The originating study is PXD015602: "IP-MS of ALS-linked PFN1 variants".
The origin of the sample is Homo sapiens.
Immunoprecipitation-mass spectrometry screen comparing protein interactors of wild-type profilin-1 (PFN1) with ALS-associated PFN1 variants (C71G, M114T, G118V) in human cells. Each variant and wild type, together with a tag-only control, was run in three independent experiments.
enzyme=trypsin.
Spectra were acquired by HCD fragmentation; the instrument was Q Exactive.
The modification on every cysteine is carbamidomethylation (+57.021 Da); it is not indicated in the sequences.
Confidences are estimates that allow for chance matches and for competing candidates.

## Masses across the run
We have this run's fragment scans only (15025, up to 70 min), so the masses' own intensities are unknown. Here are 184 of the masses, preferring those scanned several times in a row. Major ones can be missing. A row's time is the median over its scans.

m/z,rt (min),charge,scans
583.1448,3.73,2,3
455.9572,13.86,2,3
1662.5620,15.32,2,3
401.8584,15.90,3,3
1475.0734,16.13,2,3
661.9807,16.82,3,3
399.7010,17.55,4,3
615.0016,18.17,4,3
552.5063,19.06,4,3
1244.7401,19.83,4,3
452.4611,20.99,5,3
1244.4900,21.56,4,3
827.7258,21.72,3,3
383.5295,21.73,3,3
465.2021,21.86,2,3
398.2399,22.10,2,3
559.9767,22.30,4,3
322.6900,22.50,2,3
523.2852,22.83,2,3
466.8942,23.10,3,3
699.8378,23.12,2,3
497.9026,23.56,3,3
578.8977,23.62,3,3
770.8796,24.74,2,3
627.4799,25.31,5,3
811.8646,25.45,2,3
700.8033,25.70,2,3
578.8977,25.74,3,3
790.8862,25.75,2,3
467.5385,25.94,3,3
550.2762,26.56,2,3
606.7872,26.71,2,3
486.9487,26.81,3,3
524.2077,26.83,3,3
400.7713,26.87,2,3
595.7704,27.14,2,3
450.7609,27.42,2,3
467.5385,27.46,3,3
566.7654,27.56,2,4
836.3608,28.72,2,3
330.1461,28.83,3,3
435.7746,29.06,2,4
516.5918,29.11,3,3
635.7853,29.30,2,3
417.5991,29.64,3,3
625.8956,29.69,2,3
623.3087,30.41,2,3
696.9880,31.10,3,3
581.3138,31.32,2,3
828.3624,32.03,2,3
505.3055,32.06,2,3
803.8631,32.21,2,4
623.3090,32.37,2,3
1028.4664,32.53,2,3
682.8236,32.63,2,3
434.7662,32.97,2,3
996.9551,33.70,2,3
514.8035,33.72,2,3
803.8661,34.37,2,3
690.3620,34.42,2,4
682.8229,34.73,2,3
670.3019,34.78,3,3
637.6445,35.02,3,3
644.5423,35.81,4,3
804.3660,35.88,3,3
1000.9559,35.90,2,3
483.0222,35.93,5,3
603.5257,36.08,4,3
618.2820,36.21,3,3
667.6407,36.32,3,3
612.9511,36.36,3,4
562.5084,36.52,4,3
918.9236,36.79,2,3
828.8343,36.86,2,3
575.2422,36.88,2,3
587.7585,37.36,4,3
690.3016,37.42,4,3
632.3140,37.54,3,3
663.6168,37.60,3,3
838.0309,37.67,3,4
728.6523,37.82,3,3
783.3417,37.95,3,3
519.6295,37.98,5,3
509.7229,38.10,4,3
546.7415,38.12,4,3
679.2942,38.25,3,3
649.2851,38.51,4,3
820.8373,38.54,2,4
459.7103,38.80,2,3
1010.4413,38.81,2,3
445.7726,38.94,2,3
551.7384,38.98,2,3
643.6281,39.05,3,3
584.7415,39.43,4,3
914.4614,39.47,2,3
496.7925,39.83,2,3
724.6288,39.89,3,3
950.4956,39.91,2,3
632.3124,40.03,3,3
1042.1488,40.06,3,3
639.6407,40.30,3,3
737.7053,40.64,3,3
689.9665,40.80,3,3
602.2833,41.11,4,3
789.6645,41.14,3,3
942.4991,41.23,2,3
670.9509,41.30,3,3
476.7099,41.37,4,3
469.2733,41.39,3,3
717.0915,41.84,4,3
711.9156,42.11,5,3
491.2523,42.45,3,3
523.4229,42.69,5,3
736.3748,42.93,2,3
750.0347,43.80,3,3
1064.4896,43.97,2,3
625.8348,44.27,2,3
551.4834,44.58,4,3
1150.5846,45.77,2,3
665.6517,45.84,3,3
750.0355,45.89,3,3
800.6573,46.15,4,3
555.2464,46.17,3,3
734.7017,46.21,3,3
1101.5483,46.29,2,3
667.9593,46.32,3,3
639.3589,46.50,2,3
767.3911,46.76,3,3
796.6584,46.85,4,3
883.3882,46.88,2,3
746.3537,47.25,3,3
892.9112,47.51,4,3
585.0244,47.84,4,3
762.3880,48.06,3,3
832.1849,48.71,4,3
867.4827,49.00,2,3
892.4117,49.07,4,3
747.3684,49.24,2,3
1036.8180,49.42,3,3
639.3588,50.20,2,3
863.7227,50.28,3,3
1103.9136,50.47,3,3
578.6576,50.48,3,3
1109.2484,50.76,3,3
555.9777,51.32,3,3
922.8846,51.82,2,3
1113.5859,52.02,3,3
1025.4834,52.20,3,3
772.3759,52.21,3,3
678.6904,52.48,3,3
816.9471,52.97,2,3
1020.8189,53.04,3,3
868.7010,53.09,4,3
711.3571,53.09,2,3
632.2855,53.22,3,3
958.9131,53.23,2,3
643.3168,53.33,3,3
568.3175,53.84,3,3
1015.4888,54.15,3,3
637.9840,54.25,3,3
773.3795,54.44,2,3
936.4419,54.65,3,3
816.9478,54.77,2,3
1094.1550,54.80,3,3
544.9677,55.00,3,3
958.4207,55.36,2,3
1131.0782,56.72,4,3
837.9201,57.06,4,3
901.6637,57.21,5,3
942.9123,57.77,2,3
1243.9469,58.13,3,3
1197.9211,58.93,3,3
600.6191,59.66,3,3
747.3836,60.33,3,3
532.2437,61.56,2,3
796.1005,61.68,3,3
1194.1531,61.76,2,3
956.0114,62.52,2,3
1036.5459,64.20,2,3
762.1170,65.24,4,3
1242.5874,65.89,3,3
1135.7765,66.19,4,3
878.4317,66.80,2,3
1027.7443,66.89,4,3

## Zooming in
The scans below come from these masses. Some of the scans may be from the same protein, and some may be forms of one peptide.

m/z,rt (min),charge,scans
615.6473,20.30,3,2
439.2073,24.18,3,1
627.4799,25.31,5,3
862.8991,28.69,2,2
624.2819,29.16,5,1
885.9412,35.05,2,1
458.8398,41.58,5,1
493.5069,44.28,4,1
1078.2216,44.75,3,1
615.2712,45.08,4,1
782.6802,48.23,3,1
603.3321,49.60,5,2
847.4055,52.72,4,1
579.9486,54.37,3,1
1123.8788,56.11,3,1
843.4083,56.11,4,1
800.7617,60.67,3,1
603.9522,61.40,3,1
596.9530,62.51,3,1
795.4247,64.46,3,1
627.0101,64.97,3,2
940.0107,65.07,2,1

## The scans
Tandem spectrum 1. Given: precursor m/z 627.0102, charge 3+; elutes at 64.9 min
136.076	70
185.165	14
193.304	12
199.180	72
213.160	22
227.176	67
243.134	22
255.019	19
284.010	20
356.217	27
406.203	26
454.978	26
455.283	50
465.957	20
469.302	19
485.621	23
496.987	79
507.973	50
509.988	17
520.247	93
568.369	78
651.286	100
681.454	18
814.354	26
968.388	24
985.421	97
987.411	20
Rank 1: LLELVLLVGNYMNSGSR picked at isotope +1, 0.99
Protein: Protein diaphanous homolog 2 (DIAPH2, O60879)
Fragment matches: imm Y = 136.076 | internal LV-CO = 185.165 | a2 = 199.180 | internal LV = 213.160 | b2 = 227.176 | internal LE = 243.134 | b3 = 356.217 | y4 = 406.203 | internal LELV = 455.283 | b4 = 469.302 | y5 = 520.247 | b5 = 568.369 | y6 = 651.286 | b6 = 681.454 | y7 = 814.354 | y9-NH3 = 968.388 | y9 = 985.421

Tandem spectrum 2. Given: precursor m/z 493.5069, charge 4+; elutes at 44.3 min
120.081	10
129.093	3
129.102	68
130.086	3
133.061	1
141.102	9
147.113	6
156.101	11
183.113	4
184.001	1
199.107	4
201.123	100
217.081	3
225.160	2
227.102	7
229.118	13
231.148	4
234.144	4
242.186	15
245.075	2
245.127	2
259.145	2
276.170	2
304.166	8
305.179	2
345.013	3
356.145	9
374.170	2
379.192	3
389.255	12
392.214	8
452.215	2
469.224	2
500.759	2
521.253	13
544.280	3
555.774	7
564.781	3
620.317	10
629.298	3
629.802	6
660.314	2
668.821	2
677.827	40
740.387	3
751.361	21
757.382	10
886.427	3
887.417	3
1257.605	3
Rank 1: DILKFPEELEHVESASK, 0.99
Protein: Protein diaphanous homolog 2 (DIAPH2, O60879)
Fragment matches: imm F = 120.081 | y1-H2O = 129.102 | y1-NH3 = 130.086 | y1 = 147.113 | internal PE-CO = 199.107 | a2 = 201.123 | internal ES = 217.081 | internal PE = 227.102 | b2 = 229.118 | y2 = 234.144 | internal LK = 242.186 | internal FP = 245.127 | internal KF = 276.170 | y3 = 305.179 | internal PEE = 356.145 | internal FPE = 374.170 | y7(2+) = 379.192 | internal LKF = 389.255 | y4 = 392.214 | y12(3+) = 452.215 | y5 = 521.253 | y10-H2O(2+) = 555.774 | y10(2+) = 564.781 | y6 = 620.317 | y11(2+) = 629.298 | y12-H2O(2+) = 668.821 | y12(2+) = 677.827 | y13(2+) = 751.361 | y7 = 757.382 | y8 = 886.427 | y11 = 1257.605

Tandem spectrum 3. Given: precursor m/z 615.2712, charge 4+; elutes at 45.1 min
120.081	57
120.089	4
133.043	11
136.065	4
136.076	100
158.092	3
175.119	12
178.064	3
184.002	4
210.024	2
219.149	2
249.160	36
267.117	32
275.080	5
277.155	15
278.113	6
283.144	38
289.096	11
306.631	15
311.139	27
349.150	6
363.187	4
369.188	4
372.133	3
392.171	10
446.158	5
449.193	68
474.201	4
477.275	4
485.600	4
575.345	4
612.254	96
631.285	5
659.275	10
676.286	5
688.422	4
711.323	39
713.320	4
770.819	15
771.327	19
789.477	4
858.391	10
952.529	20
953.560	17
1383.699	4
Rank 1: WYFDVERNSCNNFIYGGCR picked at isotope +1, 0.85; alternatively other, 0.15
Protein: Kunitz-type protease inhibitor 2 (SPINT2, O43291)
Fragment matches: imm F = 120.081 | imm C(cam) = 133.043 | imm Y = 136.076 | y1-NH3 = 158.092 | y1 = 175.119 | internal IY-CO = 249.160 | internal CN = 275.080 | internal IY = 277.155 | internal YGG = 278.113 | internal YF-CO = 283.144 | y5(2+) = 306.631 | internal YF = 311.139 | y3 = 392.171 | y4 = 449.193

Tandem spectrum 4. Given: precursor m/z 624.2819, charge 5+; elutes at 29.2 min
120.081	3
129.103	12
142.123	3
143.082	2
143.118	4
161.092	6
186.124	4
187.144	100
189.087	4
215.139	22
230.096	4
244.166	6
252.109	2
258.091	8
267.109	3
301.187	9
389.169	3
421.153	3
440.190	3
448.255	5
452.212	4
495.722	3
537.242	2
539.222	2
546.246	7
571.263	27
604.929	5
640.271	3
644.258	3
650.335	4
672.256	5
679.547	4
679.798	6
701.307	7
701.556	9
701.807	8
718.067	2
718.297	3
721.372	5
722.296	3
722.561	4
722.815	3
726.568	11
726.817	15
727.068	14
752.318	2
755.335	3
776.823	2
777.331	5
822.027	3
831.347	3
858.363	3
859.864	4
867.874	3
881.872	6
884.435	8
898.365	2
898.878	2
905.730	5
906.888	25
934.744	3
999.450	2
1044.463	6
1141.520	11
Rank 1: TLTSGGHAEHEGKPYCNHPCYAAMFGPK, 0.99
Protein: Cysteine-rich protein 1 (CRIP1, P50238)
Fragment matches: imm F = 120.081 | y1-H2O = 129.103 | internal AA = 143.082 | internal TS-CO = 161.092 | internal GK = 186.124 | a2 = 187.144 | internal TS = 189.087 | b2 = 215.139 | internal PC-CO = 230.096 | y2 = 244.166 | internal NH = 252.109 | internal PC = 258.091 | internal EH = 267.109 | y3 = 301.187 | internal PYC = 421.153 | y4 = 448.255 | y10(2+) = 571.263 | y15(3+) = 604.929 | y6 = 650.335 | internal PYCNH = 672.256 | y7 = 721.372 | y19(3+) = 755.335 | y13(2+) = 776.823 | y21(3+) = 822.027 | y14(2+) = 858.363 | y8 = 884.435 | y24(3+) = 905.730 | y15(2+) = 906.888 | y25(3+) = 934.744 | y17(2+) = 999.450 | y9 = 1044.463 | y10 = 1141.520

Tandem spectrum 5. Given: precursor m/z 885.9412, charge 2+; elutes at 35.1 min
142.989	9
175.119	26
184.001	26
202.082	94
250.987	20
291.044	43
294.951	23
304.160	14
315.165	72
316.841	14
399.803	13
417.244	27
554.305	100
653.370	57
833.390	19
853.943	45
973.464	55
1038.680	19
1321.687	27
Rank 1: SNLASM(ox)EQQIVHLER, 0.99
Protein: Protein diaphanous homolog 2 (DIAPH2, O60879)
Fragment matches: y1 = 175.119 | b2 = 202.082 | y2 = 304.160 | b3 = 315.165 | y3 = 417.244 | y4 = 554.305 | y5 = 653.370 | parent-CH4SO(2+) = 853.943 | y11-CH4SO = 1321.687

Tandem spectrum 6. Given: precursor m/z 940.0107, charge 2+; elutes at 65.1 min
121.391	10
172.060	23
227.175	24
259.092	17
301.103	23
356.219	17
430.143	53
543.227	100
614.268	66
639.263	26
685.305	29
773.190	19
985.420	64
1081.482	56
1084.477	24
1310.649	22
Rank 1: LLELVLLVGNYMNSGSR picked at isotope +1, 0.90
Protein: Protein diaphanous homolog 2 (DIAPH2, O60879)
Fragment matches: b2 = 227.175 | b3 = 356.219 | y9 = 985.420 | y10 = 1084.477 | y12 = 1310.649

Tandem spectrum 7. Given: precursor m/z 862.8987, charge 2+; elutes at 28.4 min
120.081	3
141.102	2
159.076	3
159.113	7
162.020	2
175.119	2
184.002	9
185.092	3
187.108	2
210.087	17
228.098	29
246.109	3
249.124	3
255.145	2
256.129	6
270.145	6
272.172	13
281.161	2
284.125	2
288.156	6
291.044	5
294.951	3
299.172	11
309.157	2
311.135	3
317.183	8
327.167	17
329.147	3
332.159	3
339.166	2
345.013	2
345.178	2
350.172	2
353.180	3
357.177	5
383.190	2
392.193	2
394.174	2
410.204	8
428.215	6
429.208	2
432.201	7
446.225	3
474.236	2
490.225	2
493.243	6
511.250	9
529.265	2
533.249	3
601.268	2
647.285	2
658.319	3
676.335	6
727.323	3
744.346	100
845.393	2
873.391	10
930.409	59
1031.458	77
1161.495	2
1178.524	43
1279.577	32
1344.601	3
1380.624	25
Rank 1: ASSVTTFTGEPNTCPR, 0.99
Protein: Cysteine-rich protein 2 (CRIP2, P52943)
Fragment matches: imm F = 120.081 | b2 = 159.076 | internal SV-CO = 159.113 | y1 = 175.119 | internal SV = 187.108 | b3-H2O = 228.098 | b3 = 246.109 | internal TF = 249.124 | y2-NH3 = 255.145 | internal SVT-H2O = 270.145 | y2 = 272.172 | internal GEP = 284.125 | internal SVT = 288.156 | a4 = 317.183 | b4-H2O = 327.167 | internal TTF-H2O = 332.159 | b4 = 345.178 | internal TTF = 350.172 | b5-H2O = 428.215 | y3 = 432.201 | b5 = 446.225 | b6-H2O = 529.265 | y4 = 533.249 | b7-H2O = 676.335 | y6-NH3 = 727.323 | y6 = 744.346 | y7 = 873.391 | y8 = 930.409 | y9 = 1031.458 | y10-NH3 = 1161.495 | y10 = 1178.524 | y11 = 1279.577 | y12 = 1380.624

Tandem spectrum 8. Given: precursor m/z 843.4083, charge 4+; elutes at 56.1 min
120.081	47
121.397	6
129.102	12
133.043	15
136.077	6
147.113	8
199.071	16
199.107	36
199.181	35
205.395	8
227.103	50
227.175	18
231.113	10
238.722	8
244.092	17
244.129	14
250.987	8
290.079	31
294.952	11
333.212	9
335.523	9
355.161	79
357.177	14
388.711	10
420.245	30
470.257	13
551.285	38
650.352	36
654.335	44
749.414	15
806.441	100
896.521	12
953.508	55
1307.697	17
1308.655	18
Rank 1: ILNELAELKN(deam)EYDDLCEPEQFGVVMSSVK, 0.60; alternatively ILNELAELKNEYDDLCEPEQFGVVMSSVK picked at isotope +1, 0.25; alternatively other, 0.15
Protein: Protein diaphanous homolog 2 (DIAPH2, O60879)
Fragment matches for the first candidate: imm F = 120.081 | y1-H2O = 129.102 | imm C(cam) = 133.043 | imm Y = 136.077 | y1 = 147.113 | internal EP-CO = 199.107 | a2 = 199.181 | internal EP = 227.103 | b2 = 227.175 | internal NE = 244.092 | internal KN(deam) = 244.129 | internal CE = 290.079 | y3 = 333.212 | internal PEQ = 355.161 | internal LNE = 357.177 | y4 = 420.245 | b4 = 470.257 | y5 = 551.285 | y6 = 650.352 | y12(2+) = 654.335 | y7 = 749.414 | y8 = 806.441 | y9 = 953.508

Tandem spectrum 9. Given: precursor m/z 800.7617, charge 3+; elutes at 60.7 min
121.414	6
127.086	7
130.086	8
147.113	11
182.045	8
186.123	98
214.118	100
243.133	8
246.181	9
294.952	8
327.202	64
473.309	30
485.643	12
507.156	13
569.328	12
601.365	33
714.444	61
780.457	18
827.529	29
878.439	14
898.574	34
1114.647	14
Rank 1: NVILEVNEDM(ox)LSEALIQNLVK, 0.99
Protein: Protein diaphanous homolog 2 (DIAPH2, O60879)
Fragment matches: y1-NH3 = 130.086 | y1 = 147.113 | a2 = 186.123 | b2 = 214.118 | internal LE = 243.133 | y2 = 246.181 | b3 = 327.202 | y4 = 473.309 | b5 = 569.328 | y5 = 601.365 | y6 = 714.444 | y7 = 827.529 | y8 = 898.574 | y10 = 1114.647

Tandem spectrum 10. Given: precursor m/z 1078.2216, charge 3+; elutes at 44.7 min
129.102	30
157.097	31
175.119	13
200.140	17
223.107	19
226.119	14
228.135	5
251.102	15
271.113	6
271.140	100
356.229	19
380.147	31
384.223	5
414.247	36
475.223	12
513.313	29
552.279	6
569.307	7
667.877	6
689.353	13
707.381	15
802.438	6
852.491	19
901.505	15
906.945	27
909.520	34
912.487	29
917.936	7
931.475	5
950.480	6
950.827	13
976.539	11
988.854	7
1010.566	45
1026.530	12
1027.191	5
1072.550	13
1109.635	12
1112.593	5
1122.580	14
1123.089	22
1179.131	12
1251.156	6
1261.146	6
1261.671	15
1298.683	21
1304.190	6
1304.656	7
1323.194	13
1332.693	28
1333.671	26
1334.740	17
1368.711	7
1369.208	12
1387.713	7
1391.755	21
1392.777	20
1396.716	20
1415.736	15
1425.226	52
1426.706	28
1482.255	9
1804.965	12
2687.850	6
Rank 1: GVNIGGAGSYIYEKPLAEGPQVTGPIEVPAAR with a sodium ion in place of a proton (+21.982 Da) (unlocalised), 0.90
Protein: Cysteine-rich protein 2 (CRIP2, P52943)
Fragment matches: a2 = 129.102 | b2 = 157.097 | y1 = 175.119 | internal NI-CO = 200.140 | internal SY-CO = 223.107 | internal PQ = 226.119 | internal NI = 228.135 | internal SY = 251.102 | b3 = 271.140 | a4 = 356.229 | b4 = 384.223 | y4 = 414.247 | y5 = 513.313 | b7-NH3 = 552.279 | b7 = 569.307 | y13(2+) = 667.877 | y8 = 852.491 | y9 = 909.520 | y18(2+) = 912.487 | y19(2+) = 976.539 | y10 = 1010.566 | parent-NH3(3+) = 1072.550 | y11 = 1109.635 | y21(2+) = 1122.580 | y21(2+) isotope = 1123.089 | y22(2+) = 1179.131 | y24(2+) = 1304.190 | y25(2+) = 1332.693 | y13 = 1334.740 | y27-H2O(2+) = 1387.713 | y14 = 1391.755 | y27(2+) = 1396.716 | y28(2+) = 1425.226

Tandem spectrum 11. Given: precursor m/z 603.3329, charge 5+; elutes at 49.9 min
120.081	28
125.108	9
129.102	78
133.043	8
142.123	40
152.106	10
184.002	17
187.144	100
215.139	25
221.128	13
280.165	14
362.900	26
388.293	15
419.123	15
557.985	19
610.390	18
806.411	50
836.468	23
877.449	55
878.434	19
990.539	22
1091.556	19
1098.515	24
Rank 1: LTFEEHINNIKPSIIAVTLACEELKK picked at isotope +2, 0.90
Protein: Protein diaphanous homolog 2 (DIAPH2, O60879)
Fragment matches: imm F = 120.081 | y1-H2O = 129.102 | imm C(cam) = 133.043 | a2 = 187.144 | b2 = 215.139 | y3 = 388.293 | internal CEE = 419.123 | y15(3+) = 557.985 | y6 = 806.411 | y15(2+) = 836.468 | y7 = 877.449 | y8 = 990.539 | b9 = 1098.515

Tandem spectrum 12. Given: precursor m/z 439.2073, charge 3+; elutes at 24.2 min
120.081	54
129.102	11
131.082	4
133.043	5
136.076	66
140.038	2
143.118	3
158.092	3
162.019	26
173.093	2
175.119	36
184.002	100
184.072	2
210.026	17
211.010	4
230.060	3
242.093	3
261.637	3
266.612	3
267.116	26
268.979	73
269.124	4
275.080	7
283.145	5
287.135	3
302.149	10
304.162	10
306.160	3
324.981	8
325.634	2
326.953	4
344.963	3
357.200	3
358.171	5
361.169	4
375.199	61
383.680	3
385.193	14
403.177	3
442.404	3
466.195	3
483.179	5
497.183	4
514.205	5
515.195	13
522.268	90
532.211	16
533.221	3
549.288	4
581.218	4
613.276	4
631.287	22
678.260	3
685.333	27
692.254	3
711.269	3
Rank 1: CNKEVYFAER, 0.99
Protein: Cysteine-rich protein 1 (CRIP1, P50238)
Fragment matches: imm F = 120.081 | a1 = 133.043 | imm Y = 136.076 | y1-NH3 = 158.092 | y1 = 175.119 | y4(2+) = 261.637 | b4(2+) = 266.612 | b2 = 275.080 | y2-NH3 = 287.135 | y2 = 304.162 | y3-NH3 = 358.171 | y3 = 375.199 | b3 = 403.177 | b4-H2O = 514.205 | b4-NH3 = 515.195 | y4 = 522.268 | b5-H2O = 613.276 | b5 = 631.287 | y5 = 685.333

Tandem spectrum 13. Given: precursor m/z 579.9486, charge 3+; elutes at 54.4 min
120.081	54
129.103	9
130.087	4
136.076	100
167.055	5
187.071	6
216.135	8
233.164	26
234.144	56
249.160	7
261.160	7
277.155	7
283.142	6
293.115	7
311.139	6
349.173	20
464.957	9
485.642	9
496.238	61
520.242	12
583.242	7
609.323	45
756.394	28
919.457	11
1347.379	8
Rank 1: LYENLGEYFIFDSK, 0.99
Protein: Protein diaphanous homolog 2 (DIAPH2, O60879)
Fragment matches: imm F = 120.081 | y1-H2O = 129.103 | y1-NH3 = 130.087 | imm Y = 136.076 | internal GE = 187.071 | y2-H2O = 216.135 | internal FI-CO = 233.164 | y2 = 234.144 | a2 = 249.160 | internal FI = 261.160 | b2 = 277.155 | internal YF-CO = 283.142 | internal YE = 293.115 | internal YF = 311.139 | y3 = 349.173 | y4 = 496.238 | b4 = 520.242 | y5 = 609.323 | y6 = 756.394 | y7 = 919.457

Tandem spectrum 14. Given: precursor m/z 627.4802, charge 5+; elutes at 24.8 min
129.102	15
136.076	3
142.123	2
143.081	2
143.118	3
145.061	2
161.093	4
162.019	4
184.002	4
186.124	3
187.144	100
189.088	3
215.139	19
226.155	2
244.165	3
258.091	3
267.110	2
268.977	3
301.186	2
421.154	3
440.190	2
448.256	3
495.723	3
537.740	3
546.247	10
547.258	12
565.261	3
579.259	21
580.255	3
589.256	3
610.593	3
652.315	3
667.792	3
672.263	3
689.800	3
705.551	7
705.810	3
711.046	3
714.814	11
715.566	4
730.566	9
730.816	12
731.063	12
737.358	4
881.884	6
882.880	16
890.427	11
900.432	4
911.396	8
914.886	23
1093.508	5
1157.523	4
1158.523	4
Against scan 4, this peptide measures about 15.99 Da heavier. Shared peaks include that scan's b2, y2, y3 and y4. Shifted by that mass, divided by the ion's charge: scan 4's y7 to 737.358, y8 to 900.432, y10 to 1157.523, y10(2+) to 579.259, y15(2+) to 914.886.
Rank 1: TLTSGGHAEHEGKPYCNHPCYAAM(ox)FGPK, 0.90
Protein: Cysteine-rich protein 1 (CRIP1, P50238)
Fragment matches: y1-H2O = 129.102 | imm Y = 136.076 | internal AA = 143.081 | internal SG = 145.061 | internal TS-CO = 161.093 | internal GK = 186.124 | a2 = 187.144 | internal TS = 189.088 | b2 = 215.139 | y2-H2O = 226.155 | y2 = 244.165 | internal PC = 258.091 | internal EH = 267.110 | y3 = 301.186 | internal PYC = 421.154 | y4 = 448.256 | y10-CH4SO(2+) = 547.258 | y10(2+) = 579.259 | b12-H2O(2+) = 580.255 | b12(2+) = 589.256 | y7 = 737.358 | y15-CH4SO(2+) = 882.880 | y8 = 900.432 | b17-H2O(2+) = 911.396 | y15(2+) = 914.886 | y10-CH4SO = 1093.508 | y10 = 1157.523 | y10 isotope = 1158.523

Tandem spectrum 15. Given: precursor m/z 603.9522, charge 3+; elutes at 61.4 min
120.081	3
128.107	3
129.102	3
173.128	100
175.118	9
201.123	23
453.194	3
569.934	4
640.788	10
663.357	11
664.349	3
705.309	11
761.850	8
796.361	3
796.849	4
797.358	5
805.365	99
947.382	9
Rank 1: TVSIEEFFGDLNNFR, carrying a sodium ion in place of a proton (+21.982 Da) at an undetermined site, 0.40; alternatively other, 0.60
Protein: Protein diaphanous homolog 2 (DIAPH2, O60879), if the peptide is right
Fragment matches: imm F = 120.081 | a2 = 173.128 | y1 = 175.118 | b2 = 201.123 | y10(2+) = 640.788 | y5 = 663.357 | y11(2+) = 705.309 | y12(2+) = 761.850 | y13-H2O(2+) = 796.361 | y13-NH3(2+) = 796.849 | y13-NH3(2+) isotope = 797.358 | y13(2+) = 805.365

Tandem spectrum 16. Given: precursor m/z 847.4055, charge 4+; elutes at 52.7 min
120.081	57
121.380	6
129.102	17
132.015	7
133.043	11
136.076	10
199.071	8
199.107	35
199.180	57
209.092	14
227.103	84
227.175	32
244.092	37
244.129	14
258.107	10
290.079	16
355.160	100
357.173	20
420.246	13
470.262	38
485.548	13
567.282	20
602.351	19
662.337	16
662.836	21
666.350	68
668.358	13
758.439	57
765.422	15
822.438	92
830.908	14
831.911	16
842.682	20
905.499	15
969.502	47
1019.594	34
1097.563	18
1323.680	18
Rank 1: ILNELAELKN(deam)EYDDLCEPEQFGVVM(ox)SSVK, 0.60; alternatively ILNELAELKNEYDDLCEPEQFGVVM(ox)SSVK picked at isotope +1, 0.25
Protein: Protein diaphanous homolog 2 (DIAPH2, O60879)
Fragment matches for the first candidate: imm F = 120.081 | y1-H2O = 129.102 | imm C(cam) = 133.043 | imm Y = 136.076 | internal EP-CO = 199.107 | a2 = 199.180 | internal EP-H2O = 209.092 | internal EP = 227.103 | b2 = 227.175 | internal NE = 244.092 | internal KN(deam) = 244.129 | internal EQ = 258.107 | internal CE = 290.079 | internal PEQ = 355.160 | y4 = 420.246 | b4 = 470.262 | y5 = 567.282 | y6-CH4SO = 602.351 | y12(2+) = 662.337 | y12(2+) isotope = 662.836 | y6 = 666.350 | y8-CH4SO = 758.439 | y7 = 765.422 | y8 = 822.438 | y9 = 969.502 | y10 = 1097.563 | y12 = 1323.680

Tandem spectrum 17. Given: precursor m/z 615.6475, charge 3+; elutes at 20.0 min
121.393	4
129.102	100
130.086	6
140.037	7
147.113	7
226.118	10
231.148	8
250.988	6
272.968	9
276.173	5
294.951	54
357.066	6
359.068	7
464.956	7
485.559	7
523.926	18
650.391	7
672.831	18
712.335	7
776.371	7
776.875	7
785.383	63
Rank 1: KFPQAENQHDKFVEK, 0.90
Protein: Protein diaphanous homolog 2 (DIAPH2, O60879)
Fragment matches: y1-H2O = 129.102 | y1-NH3 = 130.086 | y1 = 147.113 | b2 = 276.173 | y13(3+) = 523.926 | y5 = 650.391 | y11(2+) = 672.831 | y13-H2O(2+) = 776.371 | b13-NH3(2+) = 776.875 | b13(2+) = 785.383

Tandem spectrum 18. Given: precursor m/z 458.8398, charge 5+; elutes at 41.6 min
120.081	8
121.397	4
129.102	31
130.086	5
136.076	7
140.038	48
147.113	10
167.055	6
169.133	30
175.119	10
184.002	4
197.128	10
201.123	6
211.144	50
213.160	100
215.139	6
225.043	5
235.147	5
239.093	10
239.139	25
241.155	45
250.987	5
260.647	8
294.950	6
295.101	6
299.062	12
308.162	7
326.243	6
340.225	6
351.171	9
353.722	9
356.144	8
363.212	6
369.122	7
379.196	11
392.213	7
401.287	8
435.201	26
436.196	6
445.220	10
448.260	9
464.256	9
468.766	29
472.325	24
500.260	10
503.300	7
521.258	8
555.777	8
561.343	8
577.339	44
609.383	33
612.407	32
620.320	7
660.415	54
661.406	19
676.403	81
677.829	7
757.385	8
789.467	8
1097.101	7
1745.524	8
Compared with scan 2, this peptide measures about 319.16 Da heavier. Shared peaks include that scan's y1, y4, y5, y6, y7, y7(2+) and y12(2+).
Rank 1: YRDILKFPEELEHVESASK, 0.99
Protein: Protein diaphanous homolog 2 (DIAPH2, O60879)
Fragment matches: imm F = 120.081 | y1-H2O = 129.102 | y1-NH3 = 130.086 | imm Y = 136.076 | y1 = 147.113 | y7(2+) = 379.196 | y4 = 392.213 | b3 = 435.201 | b7(2+) = 468.766 | y9(2+) = 500.260 | y5 = 521.258 | y10-H2O(2+) = 555.777 | y6 = 620.320 | y12(2+) = 677.829 | y7 = 757.385 | b6 = 789.467

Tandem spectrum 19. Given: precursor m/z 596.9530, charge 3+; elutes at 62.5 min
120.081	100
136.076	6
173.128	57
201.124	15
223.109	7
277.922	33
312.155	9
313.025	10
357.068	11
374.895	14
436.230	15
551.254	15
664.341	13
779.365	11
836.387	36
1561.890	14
Rank 1: TVSIEEFFGDLN(deam)NFR, 0.90
Protein: Protein diaphanous homolog 2 (DIAPH2, O60879)
Fragment matches: imm F = 120.081 | a2 = 173.128 | b2 = 201.124 | y3 = 436.230 | y4 = 551.254 | y5 = 664.341 | y6 = 779.365 | y7 = 836.387

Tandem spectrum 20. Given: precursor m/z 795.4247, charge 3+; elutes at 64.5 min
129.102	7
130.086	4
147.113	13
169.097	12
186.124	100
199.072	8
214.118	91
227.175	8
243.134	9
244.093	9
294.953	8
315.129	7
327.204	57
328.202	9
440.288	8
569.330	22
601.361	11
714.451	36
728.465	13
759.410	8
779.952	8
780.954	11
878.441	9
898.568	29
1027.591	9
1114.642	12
Compared with scan 9, the neutral mass is about 16.01 Da lighter. Shared peaks include scan 9's b2, b3, b5, y1, y5, y6, y8 and y10.
Rank 1: NVILEVNEDMLSEALIQNLVK, 0.90
Protein: Protein diaphanous homolog 2 (DIAPH2, O60879)
Fragment matches: y1-H2O = 129.102 | y1-NH3 = 130.086 | y1 = 147.113 | a2 = 186.124 | b2 = 214.118 | internal IL = 227.175 | internal LE = 243.134 | internal NE = 244.093 | b3 = 327.204 | b4 = 440.288 | b5 = 569.330 | y5 = 601.361 | y6 = 714.451 | y8 = 898.568 | y10 = 1114.642

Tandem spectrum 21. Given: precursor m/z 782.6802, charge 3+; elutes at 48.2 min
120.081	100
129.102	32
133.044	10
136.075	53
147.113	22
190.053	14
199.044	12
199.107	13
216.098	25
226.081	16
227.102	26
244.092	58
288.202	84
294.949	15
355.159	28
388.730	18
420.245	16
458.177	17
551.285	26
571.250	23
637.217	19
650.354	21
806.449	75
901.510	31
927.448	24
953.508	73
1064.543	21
Rank 1: NEYDDLCEPEQFGVVMSSVK, 0.90
Protein: Protein diaphanous homolog 2 (DIAPH2, O60879)
Fragment matches: imm F = 120.081 | y1-H2O = 129.102 | imm C(cam) = 133.044 | imm Y = 136.075 | y1 = 147.113 | internal EP-CO = 199.107 | a2 = 216.098 | b2-H2O = 226.081 | internal EP = 227.102 | b2 = 244.092 | internal PEQ = 355.159 | y4 = 420.245 | y5 = 551.285 | y6 = 650.354 | y8 = 806.449 | y9 = 953.508 | y10-NH3 = 1064.543

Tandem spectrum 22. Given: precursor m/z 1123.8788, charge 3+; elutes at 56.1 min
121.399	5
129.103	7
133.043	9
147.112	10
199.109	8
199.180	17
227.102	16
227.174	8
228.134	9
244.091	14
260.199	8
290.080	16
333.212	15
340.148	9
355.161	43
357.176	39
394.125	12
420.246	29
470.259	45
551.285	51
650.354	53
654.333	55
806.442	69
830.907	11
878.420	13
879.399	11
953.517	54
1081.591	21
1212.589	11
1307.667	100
Relative to scan 21, this peptide measures about 1023.60 Da heavier. The peaks in common include that scan's y1, y4, y5, y6, y8 and y9.
Rank 1: ILNELAELKNEYDDLCEPEQFGVVMSSVK, 0.90
Protein: Protein diaphanous homolog 2 (DIAPH2, O60879)
Fragment matches: y1-H2O = 129.103 | imm C(cam) = 133.043 | y1 = 147.112 | internal EP-CO = 199.109 | a2 = 199.180 | internal EP = 227.102 | b2 = 227.174 | internal LN = 228.134 | internal NE = 244.091 | internal CE = 290.080 | y3 = 333.212 | internal PEQ = 355.161 | internal LNE = 357.176 | internal YDD = 394.125 | y4 = 420.246 | b4 = 470.259 | y5 = 551.285 | y6 = 650.354 | y12(2+) = 654.333 | y8 = 806.442 | b14(2+) = 830.907 | y9 = 953.517 | y12 = 1307.667

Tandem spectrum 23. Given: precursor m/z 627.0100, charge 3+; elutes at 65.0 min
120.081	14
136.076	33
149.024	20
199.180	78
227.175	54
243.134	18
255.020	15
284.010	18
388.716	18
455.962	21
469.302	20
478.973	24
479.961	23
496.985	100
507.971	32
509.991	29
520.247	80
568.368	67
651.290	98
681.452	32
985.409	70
Rank 1: LLELVLLVGNYMNSGSR picked at isotope +1, 0.90
Protein: Protein diaphanous homolog 2 (DIAPH2, O60879)
Fragment matches: imm Y = 136.076 | a2 = 199.180 | b2 = 227.175 | internal LE = 243.134 | b4 = 469.302 | y5 = 520.247 | b5 = 568.368 | y6 = 651.290 | b6 = 681.452 | y9 = 985.409

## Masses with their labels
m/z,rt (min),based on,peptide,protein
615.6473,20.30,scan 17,KFPQAENQHDKFVEK,DIAPH2
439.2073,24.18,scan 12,CNKEVYFAER,CRIP1
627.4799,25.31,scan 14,TLTSGGHAEHEGKPYCNHPCYAAM(ox)FGPK,CRIP1
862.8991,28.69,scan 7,ASSVTTFTGEPNTCPR,CRIP2
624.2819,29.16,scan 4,TLTSGGHAEHEGKPYCNHPCYAAMFGPK,CRIP1
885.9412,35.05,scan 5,SNLASM(ox)EQQIVHLER,DIAPH2
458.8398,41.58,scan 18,YRDILKFPEELEHVESASK,DIAPH2
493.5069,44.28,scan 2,DILKFPEELEHVESASK,DIAPH2
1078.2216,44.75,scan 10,"GVNIGGAGSYIYEKPLAEGPQVTGPIEVPAAR and a sodium ion in place of a proton (+21.982 Da), position not fixed by the fragments",CRIP2
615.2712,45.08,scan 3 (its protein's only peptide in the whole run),WYFDVERNSCNNFIYGGCR picked at isotope +1,SPINT2 (rests on one peptide)
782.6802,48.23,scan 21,NEYDDLCEPEQFGVVMSSVK,DIAPH2
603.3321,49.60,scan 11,LTFEEHINNIKPSIIAVTLACEELKK picked at isotope +2,DIAPH2
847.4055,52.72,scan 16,ILNELAELKN(deam)EYDDLCEPEQFGVVM(ox)SSVK (uncertain),DIAPH2
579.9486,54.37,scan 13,LYENLGEYFIFDSK,DIAPH2
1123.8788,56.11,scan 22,ILNELAELKNEYDDLCEPEQFGVVMSSVK,DIAPH2
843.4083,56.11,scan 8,ILNELAELKN(deam)EYDDLCEPEQFGVVMSSVK (uncertain),DIAPH2
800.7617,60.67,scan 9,NVILEVNEDM(ox)LSEALIQNLVK,DIAPH2
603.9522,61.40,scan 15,TVSIEEFFGDLNNFR with a sodium ion in place of a proton (+21.982 Da) (unlocalised) (only a guess),"DIAPH2, if the peptide is right"
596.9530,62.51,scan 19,TVSIEEFFGDLN(deam)NFR,DIAPH2
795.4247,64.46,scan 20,NVILEVNEDMLSEALIQNLVK,DIAPH2
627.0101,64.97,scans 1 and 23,LLELVLLVGNYMNSGSR picked at isotope +1,DIAPH2
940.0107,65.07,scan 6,LLELVLLVGNYMNSGSR picked at isotope +1,DIAPH2

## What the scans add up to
- Scans 1, 2, 5, 6, 8, 9, 11, 13, 16, 17, 18, 19, 20, 21, 22 and 23: 11 peptides of Protein diaphanous homolog 2 (DIAPH2, O60879). These scans cover residues 733-753, 760-788, 801-826, 833-849, 888-906, 914-928, 932-946 and 971-999 of its 1101 residues. Scan 15 may belong here too.
- Scans 4, 12 and 14: 2 peptides of Cysteine-rich protein 1 (CRIP1, P50238). These scans cover residues 7-16 and 37-64 of its 77 residues.
- Scans 7 and 10: 2 peptides of Cysteine-rich protein 2 (CRIP2, P52943). These scans cover residues 66-97 and 113-128 of its 208 residues.